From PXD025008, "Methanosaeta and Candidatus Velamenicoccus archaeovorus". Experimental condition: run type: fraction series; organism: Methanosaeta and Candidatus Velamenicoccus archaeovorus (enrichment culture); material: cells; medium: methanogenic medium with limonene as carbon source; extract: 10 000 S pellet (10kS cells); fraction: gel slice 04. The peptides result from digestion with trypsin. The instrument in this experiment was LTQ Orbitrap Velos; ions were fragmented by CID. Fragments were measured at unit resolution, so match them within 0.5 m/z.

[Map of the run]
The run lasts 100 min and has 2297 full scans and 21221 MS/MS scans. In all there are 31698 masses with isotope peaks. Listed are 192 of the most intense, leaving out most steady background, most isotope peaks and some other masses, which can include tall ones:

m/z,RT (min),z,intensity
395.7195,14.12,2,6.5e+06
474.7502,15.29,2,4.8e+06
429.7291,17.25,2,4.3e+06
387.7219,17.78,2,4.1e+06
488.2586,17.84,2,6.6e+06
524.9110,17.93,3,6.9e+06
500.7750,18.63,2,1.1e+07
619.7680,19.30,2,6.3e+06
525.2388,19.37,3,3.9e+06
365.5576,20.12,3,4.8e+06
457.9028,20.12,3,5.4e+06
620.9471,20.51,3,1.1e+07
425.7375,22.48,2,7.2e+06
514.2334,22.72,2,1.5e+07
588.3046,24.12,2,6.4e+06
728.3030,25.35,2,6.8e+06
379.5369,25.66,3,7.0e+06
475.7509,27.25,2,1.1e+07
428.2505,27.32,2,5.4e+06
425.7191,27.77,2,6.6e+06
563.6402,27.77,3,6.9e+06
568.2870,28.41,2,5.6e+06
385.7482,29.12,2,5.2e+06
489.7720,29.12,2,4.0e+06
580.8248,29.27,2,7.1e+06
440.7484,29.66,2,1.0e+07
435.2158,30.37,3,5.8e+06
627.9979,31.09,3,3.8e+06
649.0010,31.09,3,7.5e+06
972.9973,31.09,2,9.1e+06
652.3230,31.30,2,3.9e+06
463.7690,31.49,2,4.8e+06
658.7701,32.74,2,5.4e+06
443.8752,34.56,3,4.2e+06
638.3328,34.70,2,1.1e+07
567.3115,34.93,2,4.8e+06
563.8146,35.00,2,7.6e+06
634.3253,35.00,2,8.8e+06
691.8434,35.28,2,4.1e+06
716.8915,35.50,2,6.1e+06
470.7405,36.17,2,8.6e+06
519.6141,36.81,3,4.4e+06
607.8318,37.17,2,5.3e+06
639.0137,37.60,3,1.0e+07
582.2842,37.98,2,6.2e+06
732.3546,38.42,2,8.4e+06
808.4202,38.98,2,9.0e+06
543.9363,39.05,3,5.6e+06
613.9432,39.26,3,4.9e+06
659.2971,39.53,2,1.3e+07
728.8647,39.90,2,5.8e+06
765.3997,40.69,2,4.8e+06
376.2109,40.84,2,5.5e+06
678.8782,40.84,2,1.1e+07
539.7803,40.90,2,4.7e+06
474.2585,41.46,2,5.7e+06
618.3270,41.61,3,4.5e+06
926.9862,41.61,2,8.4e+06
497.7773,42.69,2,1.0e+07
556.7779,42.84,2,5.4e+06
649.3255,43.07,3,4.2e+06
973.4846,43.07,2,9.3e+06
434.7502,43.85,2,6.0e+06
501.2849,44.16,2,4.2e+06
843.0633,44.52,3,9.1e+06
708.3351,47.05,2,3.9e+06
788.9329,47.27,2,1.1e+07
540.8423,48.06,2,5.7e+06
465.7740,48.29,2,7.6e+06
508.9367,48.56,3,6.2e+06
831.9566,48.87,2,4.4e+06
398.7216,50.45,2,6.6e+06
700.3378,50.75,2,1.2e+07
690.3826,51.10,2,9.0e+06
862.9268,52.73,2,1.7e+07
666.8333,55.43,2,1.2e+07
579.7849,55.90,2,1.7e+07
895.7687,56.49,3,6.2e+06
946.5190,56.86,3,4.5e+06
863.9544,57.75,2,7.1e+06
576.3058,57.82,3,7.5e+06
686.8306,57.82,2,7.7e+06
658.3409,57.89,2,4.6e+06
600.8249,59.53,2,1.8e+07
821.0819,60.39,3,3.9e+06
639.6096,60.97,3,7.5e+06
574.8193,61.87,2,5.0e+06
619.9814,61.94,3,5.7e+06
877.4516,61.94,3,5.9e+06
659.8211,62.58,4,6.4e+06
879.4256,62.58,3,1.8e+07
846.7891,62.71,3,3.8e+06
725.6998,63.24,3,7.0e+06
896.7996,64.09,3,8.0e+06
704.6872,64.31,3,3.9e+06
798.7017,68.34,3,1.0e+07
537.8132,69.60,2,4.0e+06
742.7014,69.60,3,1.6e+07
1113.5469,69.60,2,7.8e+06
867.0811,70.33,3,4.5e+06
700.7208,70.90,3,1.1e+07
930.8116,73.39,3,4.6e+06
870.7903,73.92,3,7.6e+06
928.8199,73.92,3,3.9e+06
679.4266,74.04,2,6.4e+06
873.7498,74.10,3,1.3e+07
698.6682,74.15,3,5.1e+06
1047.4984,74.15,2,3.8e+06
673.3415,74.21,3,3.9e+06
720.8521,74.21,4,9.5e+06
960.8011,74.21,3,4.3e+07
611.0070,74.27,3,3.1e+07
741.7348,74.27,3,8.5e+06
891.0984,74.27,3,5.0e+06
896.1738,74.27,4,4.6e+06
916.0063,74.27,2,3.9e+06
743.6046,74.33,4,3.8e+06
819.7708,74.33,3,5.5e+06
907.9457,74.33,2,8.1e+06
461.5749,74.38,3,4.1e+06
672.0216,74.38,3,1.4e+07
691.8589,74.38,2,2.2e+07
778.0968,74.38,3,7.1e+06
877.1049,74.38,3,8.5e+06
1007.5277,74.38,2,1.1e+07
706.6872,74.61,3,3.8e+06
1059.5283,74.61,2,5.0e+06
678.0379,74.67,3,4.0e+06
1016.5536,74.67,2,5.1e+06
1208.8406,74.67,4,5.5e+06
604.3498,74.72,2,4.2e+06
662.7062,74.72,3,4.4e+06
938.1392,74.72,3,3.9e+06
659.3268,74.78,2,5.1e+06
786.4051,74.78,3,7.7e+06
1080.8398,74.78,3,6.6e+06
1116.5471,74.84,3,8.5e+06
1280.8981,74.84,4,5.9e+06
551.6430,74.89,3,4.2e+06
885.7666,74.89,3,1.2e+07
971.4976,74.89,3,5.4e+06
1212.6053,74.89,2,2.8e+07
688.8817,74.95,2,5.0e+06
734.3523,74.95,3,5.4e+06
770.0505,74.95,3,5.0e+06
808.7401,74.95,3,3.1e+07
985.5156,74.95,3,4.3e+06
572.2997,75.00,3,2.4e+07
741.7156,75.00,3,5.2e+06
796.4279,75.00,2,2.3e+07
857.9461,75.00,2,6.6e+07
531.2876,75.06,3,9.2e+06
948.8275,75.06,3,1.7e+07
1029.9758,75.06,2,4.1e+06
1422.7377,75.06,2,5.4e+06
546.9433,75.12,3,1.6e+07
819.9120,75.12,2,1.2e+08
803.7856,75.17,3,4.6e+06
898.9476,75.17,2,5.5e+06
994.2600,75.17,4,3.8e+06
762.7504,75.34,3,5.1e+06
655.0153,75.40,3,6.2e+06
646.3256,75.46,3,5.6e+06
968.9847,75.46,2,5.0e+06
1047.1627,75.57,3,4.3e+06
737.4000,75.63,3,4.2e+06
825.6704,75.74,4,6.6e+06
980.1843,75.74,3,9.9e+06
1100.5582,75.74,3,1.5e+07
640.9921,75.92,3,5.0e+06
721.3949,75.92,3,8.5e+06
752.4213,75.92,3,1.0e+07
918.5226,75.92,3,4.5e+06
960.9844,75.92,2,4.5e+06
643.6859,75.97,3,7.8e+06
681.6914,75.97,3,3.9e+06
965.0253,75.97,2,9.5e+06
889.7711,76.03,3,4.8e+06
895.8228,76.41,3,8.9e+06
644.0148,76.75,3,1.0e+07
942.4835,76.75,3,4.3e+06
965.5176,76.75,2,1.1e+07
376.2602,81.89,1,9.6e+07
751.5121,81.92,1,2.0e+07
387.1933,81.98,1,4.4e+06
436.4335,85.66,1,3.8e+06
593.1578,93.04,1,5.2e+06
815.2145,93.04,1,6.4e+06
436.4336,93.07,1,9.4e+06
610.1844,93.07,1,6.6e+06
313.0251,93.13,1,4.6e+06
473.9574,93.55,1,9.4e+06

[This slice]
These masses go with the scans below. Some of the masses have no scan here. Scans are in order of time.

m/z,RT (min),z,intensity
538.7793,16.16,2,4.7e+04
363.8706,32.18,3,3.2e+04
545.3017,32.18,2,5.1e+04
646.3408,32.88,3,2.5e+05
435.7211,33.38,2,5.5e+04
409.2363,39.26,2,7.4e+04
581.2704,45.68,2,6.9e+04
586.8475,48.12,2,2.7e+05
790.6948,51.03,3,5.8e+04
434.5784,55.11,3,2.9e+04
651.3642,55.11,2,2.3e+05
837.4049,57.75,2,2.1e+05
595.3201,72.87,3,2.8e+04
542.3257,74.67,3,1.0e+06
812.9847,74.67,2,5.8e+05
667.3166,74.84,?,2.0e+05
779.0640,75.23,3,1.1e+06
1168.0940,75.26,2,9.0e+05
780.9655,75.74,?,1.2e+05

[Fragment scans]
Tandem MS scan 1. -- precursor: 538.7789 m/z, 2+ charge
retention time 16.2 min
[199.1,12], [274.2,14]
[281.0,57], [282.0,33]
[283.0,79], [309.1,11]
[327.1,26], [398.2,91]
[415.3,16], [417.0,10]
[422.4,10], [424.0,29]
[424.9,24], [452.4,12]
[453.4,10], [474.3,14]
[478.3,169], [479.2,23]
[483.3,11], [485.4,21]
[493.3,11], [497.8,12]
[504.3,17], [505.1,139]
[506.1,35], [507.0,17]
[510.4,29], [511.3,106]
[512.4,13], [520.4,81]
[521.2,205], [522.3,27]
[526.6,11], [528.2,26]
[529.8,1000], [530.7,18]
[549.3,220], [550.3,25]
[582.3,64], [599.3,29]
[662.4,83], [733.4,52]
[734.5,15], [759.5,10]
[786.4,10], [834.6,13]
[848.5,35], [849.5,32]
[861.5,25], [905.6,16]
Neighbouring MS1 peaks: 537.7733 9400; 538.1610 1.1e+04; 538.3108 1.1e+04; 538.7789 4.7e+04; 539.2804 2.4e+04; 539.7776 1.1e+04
Explained peaks:
- 478.3: y4
- 549.3: y5
- 662.4: y6
- 733.4: y7
- 861.5: y8
- 528.2: b5
- 599.3: b6
- 327.1: b3-NH3
- 398.2: b4-NH3
- 510.4: b5-H2O
- 511.3: b5-NH3
- 582.3: b6-NH3
- 529.8: prec-H2O++
- 479.2: y4 M+1
- 512.4: b5-NH3 M+1
- 550.3: y5 M+1
- 734.5: y7 M+1
Possible sequences:
* QSQALAGM[Oxidation]VR (very strong)

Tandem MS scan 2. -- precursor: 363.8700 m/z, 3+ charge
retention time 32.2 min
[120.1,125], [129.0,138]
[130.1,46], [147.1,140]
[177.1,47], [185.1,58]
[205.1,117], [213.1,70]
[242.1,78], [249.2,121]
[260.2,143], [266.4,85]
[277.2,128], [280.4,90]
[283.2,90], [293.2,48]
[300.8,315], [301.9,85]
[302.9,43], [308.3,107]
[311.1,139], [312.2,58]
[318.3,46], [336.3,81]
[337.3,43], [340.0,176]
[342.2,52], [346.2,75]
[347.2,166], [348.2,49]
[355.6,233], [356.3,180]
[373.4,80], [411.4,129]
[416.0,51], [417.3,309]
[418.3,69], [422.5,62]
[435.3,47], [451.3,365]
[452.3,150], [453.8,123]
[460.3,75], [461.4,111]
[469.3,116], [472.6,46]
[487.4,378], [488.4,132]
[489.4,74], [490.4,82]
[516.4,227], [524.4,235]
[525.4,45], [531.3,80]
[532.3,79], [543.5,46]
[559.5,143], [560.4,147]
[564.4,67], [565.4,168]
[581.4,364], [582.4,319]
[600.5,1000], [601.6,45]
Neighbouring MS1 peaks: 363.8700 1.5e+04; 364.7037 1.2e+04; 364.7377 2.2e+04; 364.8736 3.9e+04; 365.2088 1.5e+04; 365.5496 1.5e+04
Explained peaks:
- 147.1: y1
- 373.4: y3
- 559.5: y5
- 280.4: y5++
- 460.3: b4
- 531.3: b5
- 266.4: b5++
- 356.3: y3-NH3
- 260.2: y2 or b2
Possible sequences:
* KMEAAADLLK (strong)

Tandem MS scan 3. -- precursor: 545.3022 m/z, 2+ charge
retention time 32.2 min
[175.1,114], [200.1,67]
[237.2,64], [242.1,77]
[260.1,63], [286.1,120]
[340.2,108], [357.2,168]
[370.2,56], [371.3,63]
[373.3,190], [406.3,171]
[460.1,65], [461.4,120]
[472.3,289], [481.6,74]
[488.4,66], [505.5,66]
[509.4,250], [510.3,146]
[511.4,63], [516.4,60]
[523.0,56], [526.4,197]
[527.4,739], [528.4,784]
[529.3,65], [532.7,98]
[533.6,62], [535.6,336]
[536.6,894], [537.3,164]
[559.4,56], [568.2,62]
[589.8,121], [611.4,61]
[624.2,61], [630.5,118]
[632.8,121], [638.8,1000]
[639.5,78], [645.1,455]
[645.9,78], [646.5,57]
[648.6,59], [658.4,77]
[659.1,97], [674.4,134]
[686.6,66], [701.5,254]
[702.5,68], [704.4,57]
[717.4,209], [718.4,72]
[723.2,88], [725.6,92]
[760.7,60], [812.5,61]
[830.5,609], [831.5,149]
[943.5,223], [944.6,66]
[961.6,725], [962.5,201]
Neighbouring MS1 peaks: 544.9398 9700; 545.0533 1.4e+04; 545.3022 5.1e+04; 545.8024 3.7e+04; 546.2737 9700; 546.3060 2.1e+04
Explained peaks:
- 373.3: y3
- 488.4: y4
- 559.4: y5
- 630.5: y6
- 701.5: y7
- 830.5: y8
- 961.6: y9
- 717.4: b7
- 943.5: b9
- 371.3: b3-H2O
- 472.3: b9++ or y9-H2O++
- 536.6: prec-H2O++
- 702.5: y7 M+1
- 718.4: b7 M+1
- 831.5: y8 M+1
- 962.5: y9 M+1
Possible sequences:
* KMEAAADLLK (very strong)

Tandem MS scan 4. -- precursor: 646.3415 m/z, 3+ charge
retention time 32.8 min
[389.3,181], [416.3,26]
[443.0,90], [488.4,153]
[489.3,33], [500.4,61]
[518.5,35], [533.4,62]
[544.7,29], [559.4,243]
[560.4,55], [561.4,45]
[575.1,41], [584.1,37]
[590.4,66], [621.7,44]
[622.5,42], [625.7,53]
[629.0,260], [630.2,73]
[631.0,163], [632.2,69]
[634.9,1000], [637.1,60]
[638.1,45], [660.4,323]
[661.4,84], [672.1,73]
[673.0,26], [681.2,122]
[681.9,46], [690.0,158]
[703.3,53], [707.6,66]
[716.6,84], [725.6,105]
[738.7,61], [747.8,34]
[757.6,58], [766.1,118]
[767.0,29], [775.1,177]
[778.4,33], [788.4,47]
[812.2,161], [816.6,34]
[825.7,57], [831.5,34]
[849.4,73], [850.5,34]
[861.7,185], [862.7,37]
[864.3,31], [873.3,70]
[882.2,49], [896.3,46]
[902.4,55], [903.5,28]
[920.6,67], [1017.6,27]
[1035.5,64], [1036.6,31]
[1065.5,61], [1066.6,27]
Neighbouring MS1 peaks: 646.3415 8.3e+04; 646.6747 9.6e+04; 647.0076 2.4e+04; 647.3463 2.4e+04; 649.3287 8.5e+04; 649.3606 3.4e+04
Explained peaks:
- 389.3: y3
- 488.4: y4
- 559.4: y5
- 660.4: y6
- 1017.6: y9
- 631.0: y12++
- 861.7: y16++
- 590.4: b5
- 778.4: b7
- 849.4: b8
- 920.6: b9
- 1035.5: b10
- 690.0: b13++
- 725.6: b14++
- 775.1: b15++
- 831.5: b8-H2O
- 716.6: b14-H2O++
- 766.1: b15-H2O++
- 489.3: y4 M+1
- 560.4: y5 M+1
- 661.4: y6 M+1
- 850.5: b8 M+1
- 1036.6: b10 M+1
Possible sequences:
* KSQVFSTAADNQTAVTIR (very strong)

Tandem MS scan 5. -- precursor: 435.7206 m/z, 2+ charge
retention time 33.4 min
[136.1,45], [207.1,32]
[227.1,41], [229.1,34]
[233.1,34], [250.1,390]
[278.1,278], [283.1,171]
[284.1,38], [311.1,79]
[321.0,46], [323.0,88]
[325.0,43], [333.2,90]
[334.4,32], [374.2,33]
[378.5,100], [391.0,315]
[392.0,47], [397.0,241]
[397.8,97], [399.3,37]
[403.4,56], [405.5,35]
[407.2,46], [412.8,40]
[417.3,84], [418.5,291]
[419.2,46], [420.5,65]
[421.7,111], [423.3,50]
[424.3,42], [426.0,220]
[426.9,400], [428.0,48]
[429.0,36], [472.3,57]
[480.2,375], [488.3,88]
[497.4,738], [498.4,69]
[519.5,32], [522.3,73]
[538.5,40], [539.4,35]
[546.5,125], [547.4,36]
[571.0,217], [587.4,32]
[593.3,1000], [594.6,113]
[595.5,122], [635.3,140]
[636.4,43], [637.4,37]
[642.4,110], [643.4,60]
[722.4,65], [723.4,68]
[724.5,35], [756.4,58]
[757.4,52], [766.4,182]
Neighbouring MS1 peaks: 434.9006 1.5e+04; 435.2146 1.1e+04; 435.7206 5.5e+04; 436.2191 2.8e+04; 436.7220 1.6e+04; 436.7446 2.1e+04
Explained peaks:
- 333.2: y3
- 480.2: y4
- 593.3: y5
- 756.4: y6
- 278.1: b2
- 391.0: b3
- 374.2: b3-NH3
- 250.1: a2
- 426.9: prec-H2O++
- 136.1: Y immonium
- 392.0: b3 M+1
Possible sequences:
* NYIFGEK (very strong)

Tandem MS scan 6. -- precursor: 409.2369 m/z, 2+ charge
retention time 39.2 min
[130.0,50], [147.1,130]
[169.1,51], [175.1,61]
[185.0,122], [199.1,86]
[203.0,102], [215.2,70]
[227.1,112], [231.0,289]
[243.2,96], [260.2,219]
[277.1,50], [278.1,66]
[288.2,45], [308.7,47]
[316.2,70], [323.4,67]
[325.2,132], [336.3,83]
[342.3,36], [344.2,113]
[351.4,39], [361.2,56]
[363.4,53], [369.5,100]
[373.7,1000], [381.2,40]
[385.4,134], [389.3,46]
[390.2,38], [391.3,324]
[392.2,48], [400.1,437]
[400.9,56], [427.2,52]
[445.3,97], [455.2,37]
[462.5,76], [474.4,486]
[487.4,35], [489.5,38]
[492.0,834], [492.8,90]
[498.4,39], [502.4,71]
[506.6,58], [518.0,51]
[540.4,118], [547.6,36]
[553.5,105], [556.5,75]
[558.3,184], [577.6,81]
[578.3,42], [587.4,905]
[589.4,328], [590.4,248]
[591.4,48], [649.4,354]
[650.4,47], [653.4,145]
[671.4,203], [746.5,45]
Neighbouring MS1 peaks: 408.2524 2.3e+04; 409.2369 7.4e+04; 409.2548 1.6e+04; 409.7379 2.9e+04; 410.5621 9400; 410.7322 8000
Explained peaks:
- 147.1: y1
- 260.2: y2
- 474.4: y4
- 587.4: y5
- 231.0: b2
- 344.2: b3
- 445.3: b4
- 558.3: b5
- 671.4: b6
- 243.2: y2-NH3
- 427.2: b4-H2O
- 540.4: b5-H2O
- 653.4: b6-H2O
- 203.0: a2
- 316.2: a3
- 400.1: prec-H2O++
Possible sequences:
* DDLTLIK (very strong)

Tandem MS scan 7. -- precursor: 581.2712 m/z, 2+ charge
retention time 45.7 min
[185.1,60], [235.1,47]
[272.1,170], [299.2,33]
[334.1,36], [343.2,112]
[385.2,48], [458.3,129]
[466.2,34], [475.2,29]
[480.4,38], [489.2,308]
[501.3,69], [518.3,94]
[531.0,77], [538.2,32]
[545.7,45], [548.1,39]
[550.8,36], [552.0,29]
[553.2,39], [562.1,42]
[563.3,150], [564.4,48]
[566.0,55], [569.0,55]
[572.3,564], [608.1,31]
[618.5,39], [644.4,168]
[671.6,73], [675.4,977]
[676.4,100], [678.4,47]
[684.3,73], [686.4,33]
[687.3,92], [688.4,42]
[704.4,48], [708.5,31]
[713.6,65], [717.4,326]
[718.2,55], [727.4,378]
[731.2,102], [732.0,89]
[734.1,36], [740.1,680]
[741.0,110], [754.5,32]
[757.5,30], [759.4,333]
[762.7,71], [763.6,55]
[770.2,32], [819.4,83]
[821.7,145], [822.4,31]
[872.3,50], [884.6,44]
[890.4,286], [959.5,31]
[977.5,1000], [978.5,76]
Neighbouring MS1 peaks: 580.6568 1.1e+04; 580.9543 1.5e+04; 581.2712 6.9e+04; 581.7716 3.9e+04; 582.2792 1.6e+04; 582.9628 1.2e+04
Explained peaks:
- 343.2: y3
- 458.3: y4
- 644.4: y5
- 759.4: y6
- 977.5: y8
- 489.2: y8++
- 185.1: b2
- 518.3: b5
- 704.4: b6
- 819.4: b7
- 385.2: b4-H2O
- 686.4: b6-H2O
- 687.3: b6-NH3
- 272.1: y2 or b3
- 890.4: y7 or b8
- 572.3: prec-H2O++
- 688.4: b6-NH3 M+1
- 978.5: y8 M+1
Possible sequences:
* AISMDWDAPR (very strong)

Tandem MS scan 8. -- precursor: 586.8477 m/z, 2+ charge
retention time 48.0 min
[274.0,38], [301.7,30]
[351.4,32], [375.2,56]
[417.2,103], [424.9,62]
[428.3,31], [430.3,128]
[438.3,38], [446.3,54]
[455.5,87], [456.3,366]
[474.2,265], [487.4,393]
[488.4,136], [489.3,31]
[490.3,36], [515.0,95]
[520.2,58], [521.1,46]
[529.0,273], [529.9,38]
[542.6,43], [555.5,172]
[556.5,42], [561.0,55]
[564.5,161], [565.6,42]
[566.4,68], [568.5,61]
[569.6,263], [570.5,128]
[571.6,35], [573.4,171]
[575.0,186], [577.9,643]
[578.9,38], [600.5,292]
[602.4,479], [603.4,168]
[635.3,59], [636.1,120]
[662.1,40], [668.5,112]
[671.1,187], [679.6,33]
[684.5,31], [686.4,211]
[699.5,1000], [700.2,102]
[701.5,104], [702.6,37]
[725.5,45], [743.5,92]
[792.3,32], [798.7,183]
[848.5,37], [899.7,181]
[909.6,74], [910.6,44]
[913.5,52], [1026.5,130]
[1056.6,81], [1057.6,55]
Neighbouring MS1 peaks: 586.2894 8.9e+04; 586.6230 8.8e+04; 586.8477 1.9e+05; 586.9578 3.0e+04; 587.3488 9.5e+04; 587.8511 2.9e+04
Explained peaks:
- 430.3: y4
- 487.4: y5
- 600.5: y6
- 699.5: y7
- 798.7: y8
- 899.7: y9
- 515.0: y10++
- 375.2: b4
- 474.2: b5
- 573.4: b6
- 686.4: b7
- 743.5: b8
- 913.5: b10
- 1026.5: b11
- 456.3: b5-H2O
- 668.5: b7-H2O
- 725.5: b8-H2O
- 446.3: a5
- 577.9: prec-H2O++
- 488.4: y5 M+1
Possible sequences:
* SGETVVIGGLIK (very strong)

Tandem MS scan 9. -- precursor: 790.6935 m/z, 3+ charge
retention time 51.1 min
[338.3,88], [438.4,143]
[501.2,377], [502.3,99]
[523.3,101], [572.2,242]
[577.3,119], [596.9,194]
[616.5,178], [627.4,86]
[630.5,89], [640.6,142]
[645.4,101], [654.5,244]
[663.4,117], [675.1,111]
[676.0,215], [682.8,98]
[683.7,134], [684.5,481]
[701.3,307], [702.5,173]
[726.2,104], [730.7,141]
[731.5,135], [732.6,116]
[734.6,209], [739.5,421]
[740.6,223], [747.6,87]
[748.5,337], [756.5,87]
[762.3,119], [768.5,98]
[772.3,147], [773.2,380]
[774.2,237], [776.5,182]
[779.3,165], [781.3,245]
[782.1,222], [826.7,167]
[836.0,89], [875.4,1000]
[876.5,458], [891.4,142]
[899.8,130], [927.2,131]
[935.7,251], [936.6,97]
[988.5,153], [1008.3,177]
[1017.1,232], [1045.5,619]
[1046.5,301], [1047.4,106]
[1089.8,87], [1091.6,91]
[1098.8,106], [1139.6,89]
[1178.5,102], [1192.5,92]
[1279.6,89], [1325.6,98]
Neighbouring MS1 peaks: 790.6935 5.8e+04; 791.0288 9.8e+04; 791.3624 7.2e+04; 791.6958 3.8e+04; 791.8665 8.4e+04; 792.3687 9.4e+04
Explained peaks:
- 338.3: y2
- 501.2: y3
- 572.2: y4
- 701.3: y5
- 875.4: y6
- 438.4: y6++
- 988.5: y7
- 1045.5: y8
- 523.3: y8++
- 1192.5: y9
- 596.9: y9++
- 1279.6: y10
- 640.6: y10++
- 676.0: y11++
- 762.3: b7
- 891.4: b8
- 1091.6: b10
- 1178.5: b11
- 1325.6: b12
- 663.4: b12++
- 748.5: b14++
- 899.8: b16++
- 935.7: b17++
- 1017.1: b18++
- 1098.8: b19++
- 682.8: b13-H2O++
- 502.3: y3 M+1
- 702.5: y5 M+1
- 876.5: y6 M+1
- 1046.5: y8 M+1
Possible sequences:
* FKDAATQEEASFGIC[Propionamide]EAYYR (very strong)

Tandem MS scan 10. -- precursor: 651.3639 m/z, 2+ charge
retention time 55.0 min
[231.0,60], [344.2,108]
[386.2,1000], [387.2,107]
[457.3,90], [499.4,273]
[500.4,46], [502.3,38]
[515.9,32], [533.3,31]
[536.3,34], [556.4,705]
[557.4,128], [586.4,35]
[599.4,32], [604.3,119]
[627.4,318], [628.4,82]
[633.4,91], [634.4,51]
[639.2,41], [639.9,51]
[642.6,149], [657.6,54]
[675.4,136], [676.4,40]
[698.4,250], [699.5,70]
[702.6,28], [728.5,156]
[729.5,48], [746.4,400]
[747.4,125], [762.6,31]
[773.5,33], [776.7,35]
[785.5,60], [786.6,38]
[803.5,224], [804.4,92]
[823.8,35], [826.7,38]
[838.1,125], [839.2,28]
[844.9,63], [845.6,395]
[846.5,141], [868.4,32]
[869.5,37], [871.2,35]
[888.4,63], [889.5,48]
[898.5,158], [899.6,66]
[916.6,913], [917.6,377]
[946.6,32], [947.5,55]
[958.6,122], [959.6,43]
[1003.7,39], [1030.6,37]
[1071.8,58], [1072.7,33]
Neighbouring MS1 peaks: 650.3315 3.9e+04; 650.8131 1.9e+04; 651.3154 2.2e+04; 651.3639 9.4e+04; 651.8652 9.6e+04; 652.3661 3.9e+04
Explained peaks:
- 386.2: y4
- 499.4: y5
- 556.4: y6
- 627.4: y7
- 698.4: y8
- 845.6: y9
- 958.6: y10
- 1071.8: y11
- 231.0: b2
- 344.2: b3
- 457.3: b4
- 604.3: b5
- 675.4: b6
- 746.4: b7
- 803.5: b8
- 916.6: b9
- 586.4: b5-H2O
- 728.5: b7-H2O
- 785.5: b8-H2O
- 898.5: b9-H2O
- 642.6: prec-H2O++
- 387.2: y4 M+1
- 500.4: y5 M+1
- 557.4: y6 M+1
- 628.4: y7 M+1
- 676.4: b6 M+1
- 699.5: y8 M+1
- 729.5: b7-H2O M+1
- 747.4: b7 M+1
- 786.6: b8-H2O M+1
- 804.4: b8 M+1
- 846.5: y9 M+1
- 899.6: b9-H2O M+1
- 917.6: b9 M+1
- 959.6: y10 M+1
- 1072.7: y11 M+1
Possible sequences:
* TEIIFAAGLPGGR (very strong)

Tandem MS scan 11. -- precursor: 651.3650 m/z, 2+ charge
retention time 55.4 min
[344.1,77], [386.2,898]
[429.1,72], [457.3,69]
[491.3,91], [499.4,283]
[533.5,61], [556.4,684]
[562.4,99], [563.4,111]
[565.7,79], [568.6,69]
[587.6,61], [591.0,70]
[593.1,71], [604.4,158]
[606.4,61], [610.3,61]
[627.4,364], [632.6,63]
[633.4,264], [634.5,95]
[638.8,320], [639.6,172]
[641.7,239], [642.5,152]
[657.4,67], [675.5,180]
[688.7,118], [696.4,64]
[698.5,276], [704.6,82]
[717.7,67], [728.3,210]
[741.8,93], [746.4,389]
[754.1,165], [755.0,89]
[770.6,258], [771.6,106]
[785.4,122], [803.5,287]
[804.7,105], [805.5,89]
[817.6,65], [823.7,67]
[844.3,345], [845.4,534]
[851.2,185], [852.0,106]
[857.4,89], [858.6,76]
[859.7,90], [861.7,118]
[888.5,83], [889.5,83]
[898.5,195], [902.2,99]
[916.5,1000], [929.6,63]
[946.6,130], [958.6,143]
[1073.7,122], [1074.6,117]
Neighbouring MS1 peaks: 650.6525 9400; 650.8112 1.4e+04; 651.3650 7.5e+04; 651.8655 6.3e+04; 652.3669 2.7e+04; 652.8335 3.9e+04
Same precursor as scan 10 and at about the same time. The peaks in common include that scan's b9, y4, y5, y6, y7, y8, y9 and y10.
Explained peaks:
- 386.2: y4
- 499.4: y5
- 556.4: y6
- 627.4: y7
- 698.5: y8
- 845.4: y9
- 958.6: y10
- 344.1: b3
- 457.3: b4
- 604.4: b5
- 675.5: b6
- 746.4: b7
- 803.5: b8
- 916.5: b9
- 657.4: b6-H2O
- 785.4: b8-H2O
- 898.5: b9-H2O
- 888.5: a9
- 804.7: b8 M+1
Possible sequences:
* TEIIFAAGLPGGR (very strong)

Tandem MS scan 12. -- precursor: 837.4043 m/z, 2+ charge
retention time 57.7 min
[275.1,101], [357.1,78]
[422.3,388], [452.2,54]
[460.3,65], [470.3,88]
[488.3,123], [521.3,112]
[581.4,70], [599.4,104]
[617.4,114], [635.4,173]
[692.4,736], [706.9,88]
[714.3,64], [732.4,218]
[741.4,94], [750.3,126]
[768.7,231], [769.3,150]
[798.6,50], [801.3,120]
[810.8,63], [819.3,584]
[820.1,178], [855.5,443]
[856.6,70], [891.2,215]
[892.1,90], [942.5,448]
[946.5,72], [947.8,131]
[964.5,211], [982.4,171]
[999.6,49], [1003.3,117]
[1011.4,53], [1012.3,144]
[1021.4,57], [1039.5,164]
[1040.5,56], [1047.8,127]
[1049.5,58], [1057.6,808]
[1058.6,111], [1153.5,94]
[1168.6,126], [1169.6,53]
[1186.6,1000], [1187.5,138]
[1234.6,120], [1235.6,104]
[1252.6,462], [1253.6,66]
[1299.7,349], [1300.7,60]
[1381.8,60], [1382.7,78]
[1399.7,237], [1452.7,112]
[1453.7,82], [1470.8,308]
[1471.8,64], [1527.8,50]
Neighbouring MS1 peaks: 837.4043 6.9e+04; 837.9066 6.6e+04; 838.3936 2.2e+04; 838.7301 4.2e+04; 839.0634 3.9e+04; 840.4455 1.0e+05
Explained peaks:
- 275.1: y3
- 422.3: y4
- 521.3: y5
- 635.4: y6
- 692.4: y7
- 855.5: y8
- 942.5: y9
- 1057.6: y10
- 1186.6: y11
- 1299.7: y12
- 706.9: y13++
- 750.3: y14++
- 488.3: b5
- 617.4: b6
- 732.4: b7
- 819.3: b8
- 982.4: b9
- 1039.5: b10
- 1153.5: b11
- 1252.6: b12
- 1399.7: b13
- 1470.8: b14
- 1527.8: b15
- 1168.6: y11-H2O
- 741.4: y14-H2O++
- 357.1: b4-H2O
- 470.3: b5-H2O
- 599.4: b6-H2O
- 714.3: b7-H2O
- 801.3: b8-H2O
- 964.5: b9-H2O
- 1021.4: b10-H2O
- 1234.6: b12-H2O
- 1382.7: b13-NH3
- 1452.7: b14-H2O
- 460.3: a5
- 1011.4: a10
- 856.6: y8 M+1
- 1058.6: y10 M+1
- 1187.5: y11 M+1
- 1235.6: b12-H2O M+1
- 1253.6: b12 M+1
- 1300.7: y12 M+1
- 1471.8: b14 M+1
Possible sequences:
* SSSLLEDSYGNVFAGK (very strong)

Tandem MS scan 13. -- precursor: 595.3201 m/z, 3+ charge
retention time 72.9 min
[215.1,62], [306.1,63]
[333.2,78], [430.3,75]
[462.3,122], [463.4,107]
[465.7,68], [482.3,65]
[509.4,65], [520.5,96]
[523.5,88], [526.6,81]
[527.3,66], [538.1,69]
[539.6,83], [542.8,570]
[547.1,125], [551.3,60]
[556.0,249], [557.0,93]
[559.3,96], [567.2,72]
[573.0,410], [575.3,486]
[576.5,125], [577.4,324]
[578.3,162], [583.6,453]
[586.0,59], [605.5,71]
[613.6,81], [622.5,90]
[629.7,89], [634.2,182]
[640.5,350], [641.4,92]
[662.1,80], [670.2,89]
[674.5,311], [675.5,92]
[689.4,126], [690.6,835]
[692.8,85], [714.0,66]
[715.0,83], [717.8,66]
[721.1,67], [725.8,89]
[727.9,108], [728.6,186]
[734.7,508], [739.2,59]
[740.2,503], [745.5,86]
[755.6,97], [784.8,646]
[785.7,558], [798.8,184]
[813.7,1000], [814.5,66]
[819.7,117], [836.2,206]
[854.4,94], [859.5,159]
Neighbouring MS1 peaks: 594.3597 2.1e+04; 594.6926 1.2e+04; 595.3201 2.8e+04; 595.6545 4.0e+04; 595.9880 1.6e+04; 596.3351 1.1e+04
Explained peaks:
- 333.2: y3
- 462.3: y4
- 575.3: y5
- 674.5: y6
- 745.5: y7
- 859.5: y8
- 430.3: y8++
- 465.7: y9++
- 573.0: y11++
- 629.7: y12++
- 734.7: y14++
- 798.8: y15++
- 527.3: b5
- 640.5: b6
- 520.5: b10++
- 556.0: b11++
- 605.5: b12++
- 662.1: b13++
- 819.7: b16++
- 509.4: b5-H2O
- 622.5: b6-H2O
- 641.4: b6 M+1
- 675.5: y6 M+1
Possible sequences:
* STQPILDVANAVIEGEK (very strong)

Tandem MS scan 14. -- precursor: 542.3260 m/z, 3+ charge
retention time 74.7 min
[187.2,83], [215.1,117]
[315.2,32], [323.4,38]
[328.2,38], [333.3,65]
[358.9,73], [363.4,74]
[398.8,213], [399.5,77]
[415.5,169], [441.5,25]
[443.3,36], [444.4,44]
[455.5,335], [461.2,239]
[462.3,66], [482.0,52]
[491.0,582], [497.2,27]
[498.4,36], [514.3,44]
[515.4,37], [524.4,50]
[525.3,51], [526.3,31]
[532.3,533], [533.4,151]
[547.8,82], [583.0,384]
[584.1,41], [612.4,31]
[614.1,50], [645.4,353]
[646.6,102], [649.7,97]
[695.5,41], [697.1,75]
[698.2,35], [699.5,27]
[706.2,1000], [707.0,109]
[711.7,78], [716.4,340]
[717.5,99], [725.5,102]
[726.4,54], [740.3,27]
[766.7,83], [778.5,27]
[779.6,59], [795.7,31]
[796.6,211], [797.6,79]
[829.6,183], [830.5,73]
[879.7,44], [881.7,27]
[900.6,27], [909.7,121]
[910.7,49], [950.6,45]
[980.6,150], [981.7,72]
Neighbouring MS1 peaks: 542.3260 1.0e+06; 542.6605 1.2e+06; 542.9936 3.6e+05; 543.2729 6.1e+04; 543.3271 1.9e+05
Explained peaks:
- 333.3: y3
- 461.2: y4
- 532.3: y5
- 645.4: y6
- 716.4: y7
- 829.6: y8
- 415.5: y8++
- 900.6: y9
- 614.1: y12++
- 649.7: y13++
- 706.2: y14++
- 215.1: b2
- 328.2: b3
- 498.4: b5
- 612.4: b6
- 725.5: b7
- 796.6: b8
- 398.8: b8++
- 909.7: b9
- 455.5: b9++
- 980.6: b10
- 491.0: b10++
- 547.8: b11++
- 583.0: b12++
- 315.2: y3-H2O
- 443.3: y4-H2O
- 514.3: y5-H2O
- 778.5: b8-H2O
- 187.2: a2 or y2-NH3
- 462.3: y4 M+1
- 533.4: y5 M+1
- 646.6: y6 M+1
- 717.5: y7 M+1
- 726.4: b7 M+1
- 797.6: b8 M+1
- 830.5: y8 M+1
- 910.7: b9 M+1
- 981.7: b10 M+1
Possible sequences:
* TLLAVNLAIALAQEGK (very strong)

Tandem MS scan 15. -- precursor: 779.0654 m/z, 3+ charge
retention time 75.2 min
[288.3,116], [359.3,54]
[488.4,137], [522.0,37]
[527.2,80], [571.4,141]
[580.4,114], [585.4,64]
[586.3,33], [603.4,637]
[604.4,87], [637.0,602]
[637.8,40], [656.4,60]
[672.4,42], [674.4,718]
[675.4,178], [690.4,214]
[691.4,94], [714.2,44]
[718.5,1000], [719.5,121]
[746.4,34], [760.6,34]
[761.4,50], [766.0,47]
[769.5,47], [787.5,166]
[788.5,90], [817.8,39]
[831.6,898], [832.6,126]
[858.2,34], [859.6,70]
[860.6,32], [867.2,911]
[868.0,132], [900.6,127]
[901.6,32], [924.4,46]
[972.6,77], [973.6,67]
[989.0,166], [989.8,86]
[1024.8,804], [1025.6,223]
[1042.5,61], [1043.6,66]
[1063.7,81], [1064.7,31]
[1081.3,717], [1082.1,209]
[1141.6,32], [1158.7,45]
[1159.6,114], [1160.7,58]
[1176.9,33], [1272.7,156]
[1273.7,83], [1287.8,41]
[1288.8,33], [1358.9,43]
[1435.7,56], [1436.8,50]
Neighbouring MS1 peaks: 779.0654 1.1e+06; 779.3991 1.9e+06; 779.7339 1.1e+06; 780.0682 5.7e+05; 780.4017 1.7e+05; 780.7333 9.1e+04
Explained peaks:
- 288.3: y2
- 359.3: y3
- 488.4: y4
- 603.4: y5
- 674.4: y6
- 900.6: y8
- 1063.7: y9
- 1176.9: y10
- 527.2: b6
- 690.4: b7
- 1159.6: b12
- 580.4: b12++
- 1272.7: b13
- 637.0: b13++
- 1435.7: b14
- 718.5: b14++
- 831.6: b16++
- 867.2: b17++
- 924.4: b18++
- 989.0: b19++
- 1024.8: b20++
- 1081.3: b21++
- 585.4: y5-H2O
- 656.4: y6-H2O
- 1158.7: y10-H2O
- 672.4: b7-H2O
- 1042.5: b11-H2O
- 522.0: b11-H2O++
- 1141.6: b12-H2O
- 571.4: b12-H2O++
- 787.5: y7 or b8
- 604.4: y5 M+1
- 675.4: y6 M+1
- 691.4: b7 M+1
- 901.6: y8 M+1
- 1064.7: y9 M+1
- 1160.7: b12 M+1
- 1273.7: b13 M+1
- 1436.8: b14 M+1
Possible sequences:
* SPAAEAYPDASVLYLLADEAIR (very strong)

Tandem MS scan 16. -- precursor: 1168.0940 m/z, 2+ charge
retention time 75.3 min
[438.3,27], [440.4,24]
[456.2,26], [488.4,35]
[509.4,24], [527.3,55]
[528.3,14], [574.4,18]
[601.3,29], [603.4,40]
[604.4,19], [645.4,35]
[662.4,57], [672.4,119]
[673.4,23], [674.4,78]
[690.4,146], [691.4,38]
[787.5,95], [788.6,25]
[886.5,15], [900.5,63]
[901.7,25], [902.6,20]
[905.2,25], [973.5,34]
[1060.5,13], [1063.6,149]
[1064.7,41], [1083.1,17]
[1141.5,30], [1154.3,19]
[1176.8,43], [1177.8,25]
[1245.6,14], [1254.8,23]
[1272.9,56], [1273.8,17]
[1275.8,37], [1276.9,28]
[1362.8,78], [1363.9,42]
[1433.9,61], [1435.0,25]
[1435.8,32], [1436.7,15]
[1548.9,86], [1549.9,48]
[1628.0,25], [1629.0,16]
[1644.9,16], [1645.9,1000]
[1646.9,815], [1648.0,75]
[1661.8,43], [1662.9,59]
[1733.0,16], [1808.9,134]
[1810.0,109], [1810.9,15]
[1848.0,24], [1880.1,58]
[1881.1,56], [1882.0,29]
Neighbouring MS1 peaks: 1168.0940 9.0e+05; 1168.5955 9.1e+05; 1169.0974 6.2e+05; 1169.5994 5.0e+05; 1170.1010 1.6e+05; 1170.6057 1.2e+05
The same neutral mass as scan 15, at another charge and at about the same time. The peaks in common include that scan's b7, b14, y4, y5, y6, y8, y9 and y10.
Explained peaks:
- 488.4: y4
- 603.4: y5
- 674.4: y6
- 900.5: y8
- 1063.6: y9
- 1176.8: y10
- 1275.8: y11
- 1362.8: y12
- 1433.9: y13
- 1548.9: y14
- 1645.9: y15
- 1808.9: y16
- 905.2: y16++
- 1880.1: y17
- 456.2: b5
- 527.3: b6
- 690.4: b7
- 973.5: b10
- 1060.5: b11
- 1435.8: b14
- 1661.8: b16
- 1733.0: b17
- 1848.0: b18
- 1628.0: y15-H2O
- 438.3: b5-H2O
- 509.4: b6-H2O
- 672.4: b7-H2O
- 1254.8: b13-H2O
- 662.4: a7
- 787.5: y7 or b8
- 528.3: b6 M+1
- 604.4: y5 M+1
- 673.4: b7-H2O M+1
- 691.4: b7 M+1
- 901.7: y8 M+1
- 1064.7: y9 M+1
- 1177.8: y10 M+1
- 1276.9: y11 M+1
- 1363.9: y12 M+1
- 1435.0: y13 M+1
- 1436.7: b14 M+1
- 1549.9: y14 M+1
- 1646.9: y15 M+1
- 1810.0: y16 M+1
- 1881.1: y17 M+1
Possible sequences:
* SPAAEAYPDASVLYLLADEAIR (very strong)

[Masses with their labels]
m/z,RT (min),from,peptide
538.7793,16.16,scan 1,QSQALAGM[Oxidation]VR
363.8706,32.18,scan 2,KMEAAADLLK
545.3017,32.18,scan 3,KMEAAADLLK
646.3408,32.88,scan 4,KSQVFSTAADNQTAVTIR
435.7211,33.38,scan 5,NYIFGEK
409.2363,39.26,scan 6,DDLTLIK
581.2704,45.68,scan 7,AISMDWDAPR
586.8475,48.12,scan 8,SGETVVIGGLIK
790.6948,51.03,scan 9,FKDAATQEEASFGIC[Propionamide]EAYYR
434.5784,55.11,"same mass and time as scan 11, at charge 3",TEIIFAAGLPGGR
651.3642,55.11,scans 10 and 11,TEIIFAAGLPGGR
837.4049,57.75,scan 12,SSSLLEDSYGNVFAGK
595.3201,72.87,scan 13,STQPILDVANAVIEGEK
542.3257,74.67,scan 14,TLLAVNLAIALAQEGK
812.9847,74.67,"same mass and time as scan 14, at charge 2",TLLAVNLAIALAQEGK
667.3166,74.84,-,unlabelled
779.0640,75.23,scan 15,SPAAEAYPDASVLYLLADEAIR
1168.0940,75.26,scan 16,SPAAEAYPDASVLYLLADEAIR
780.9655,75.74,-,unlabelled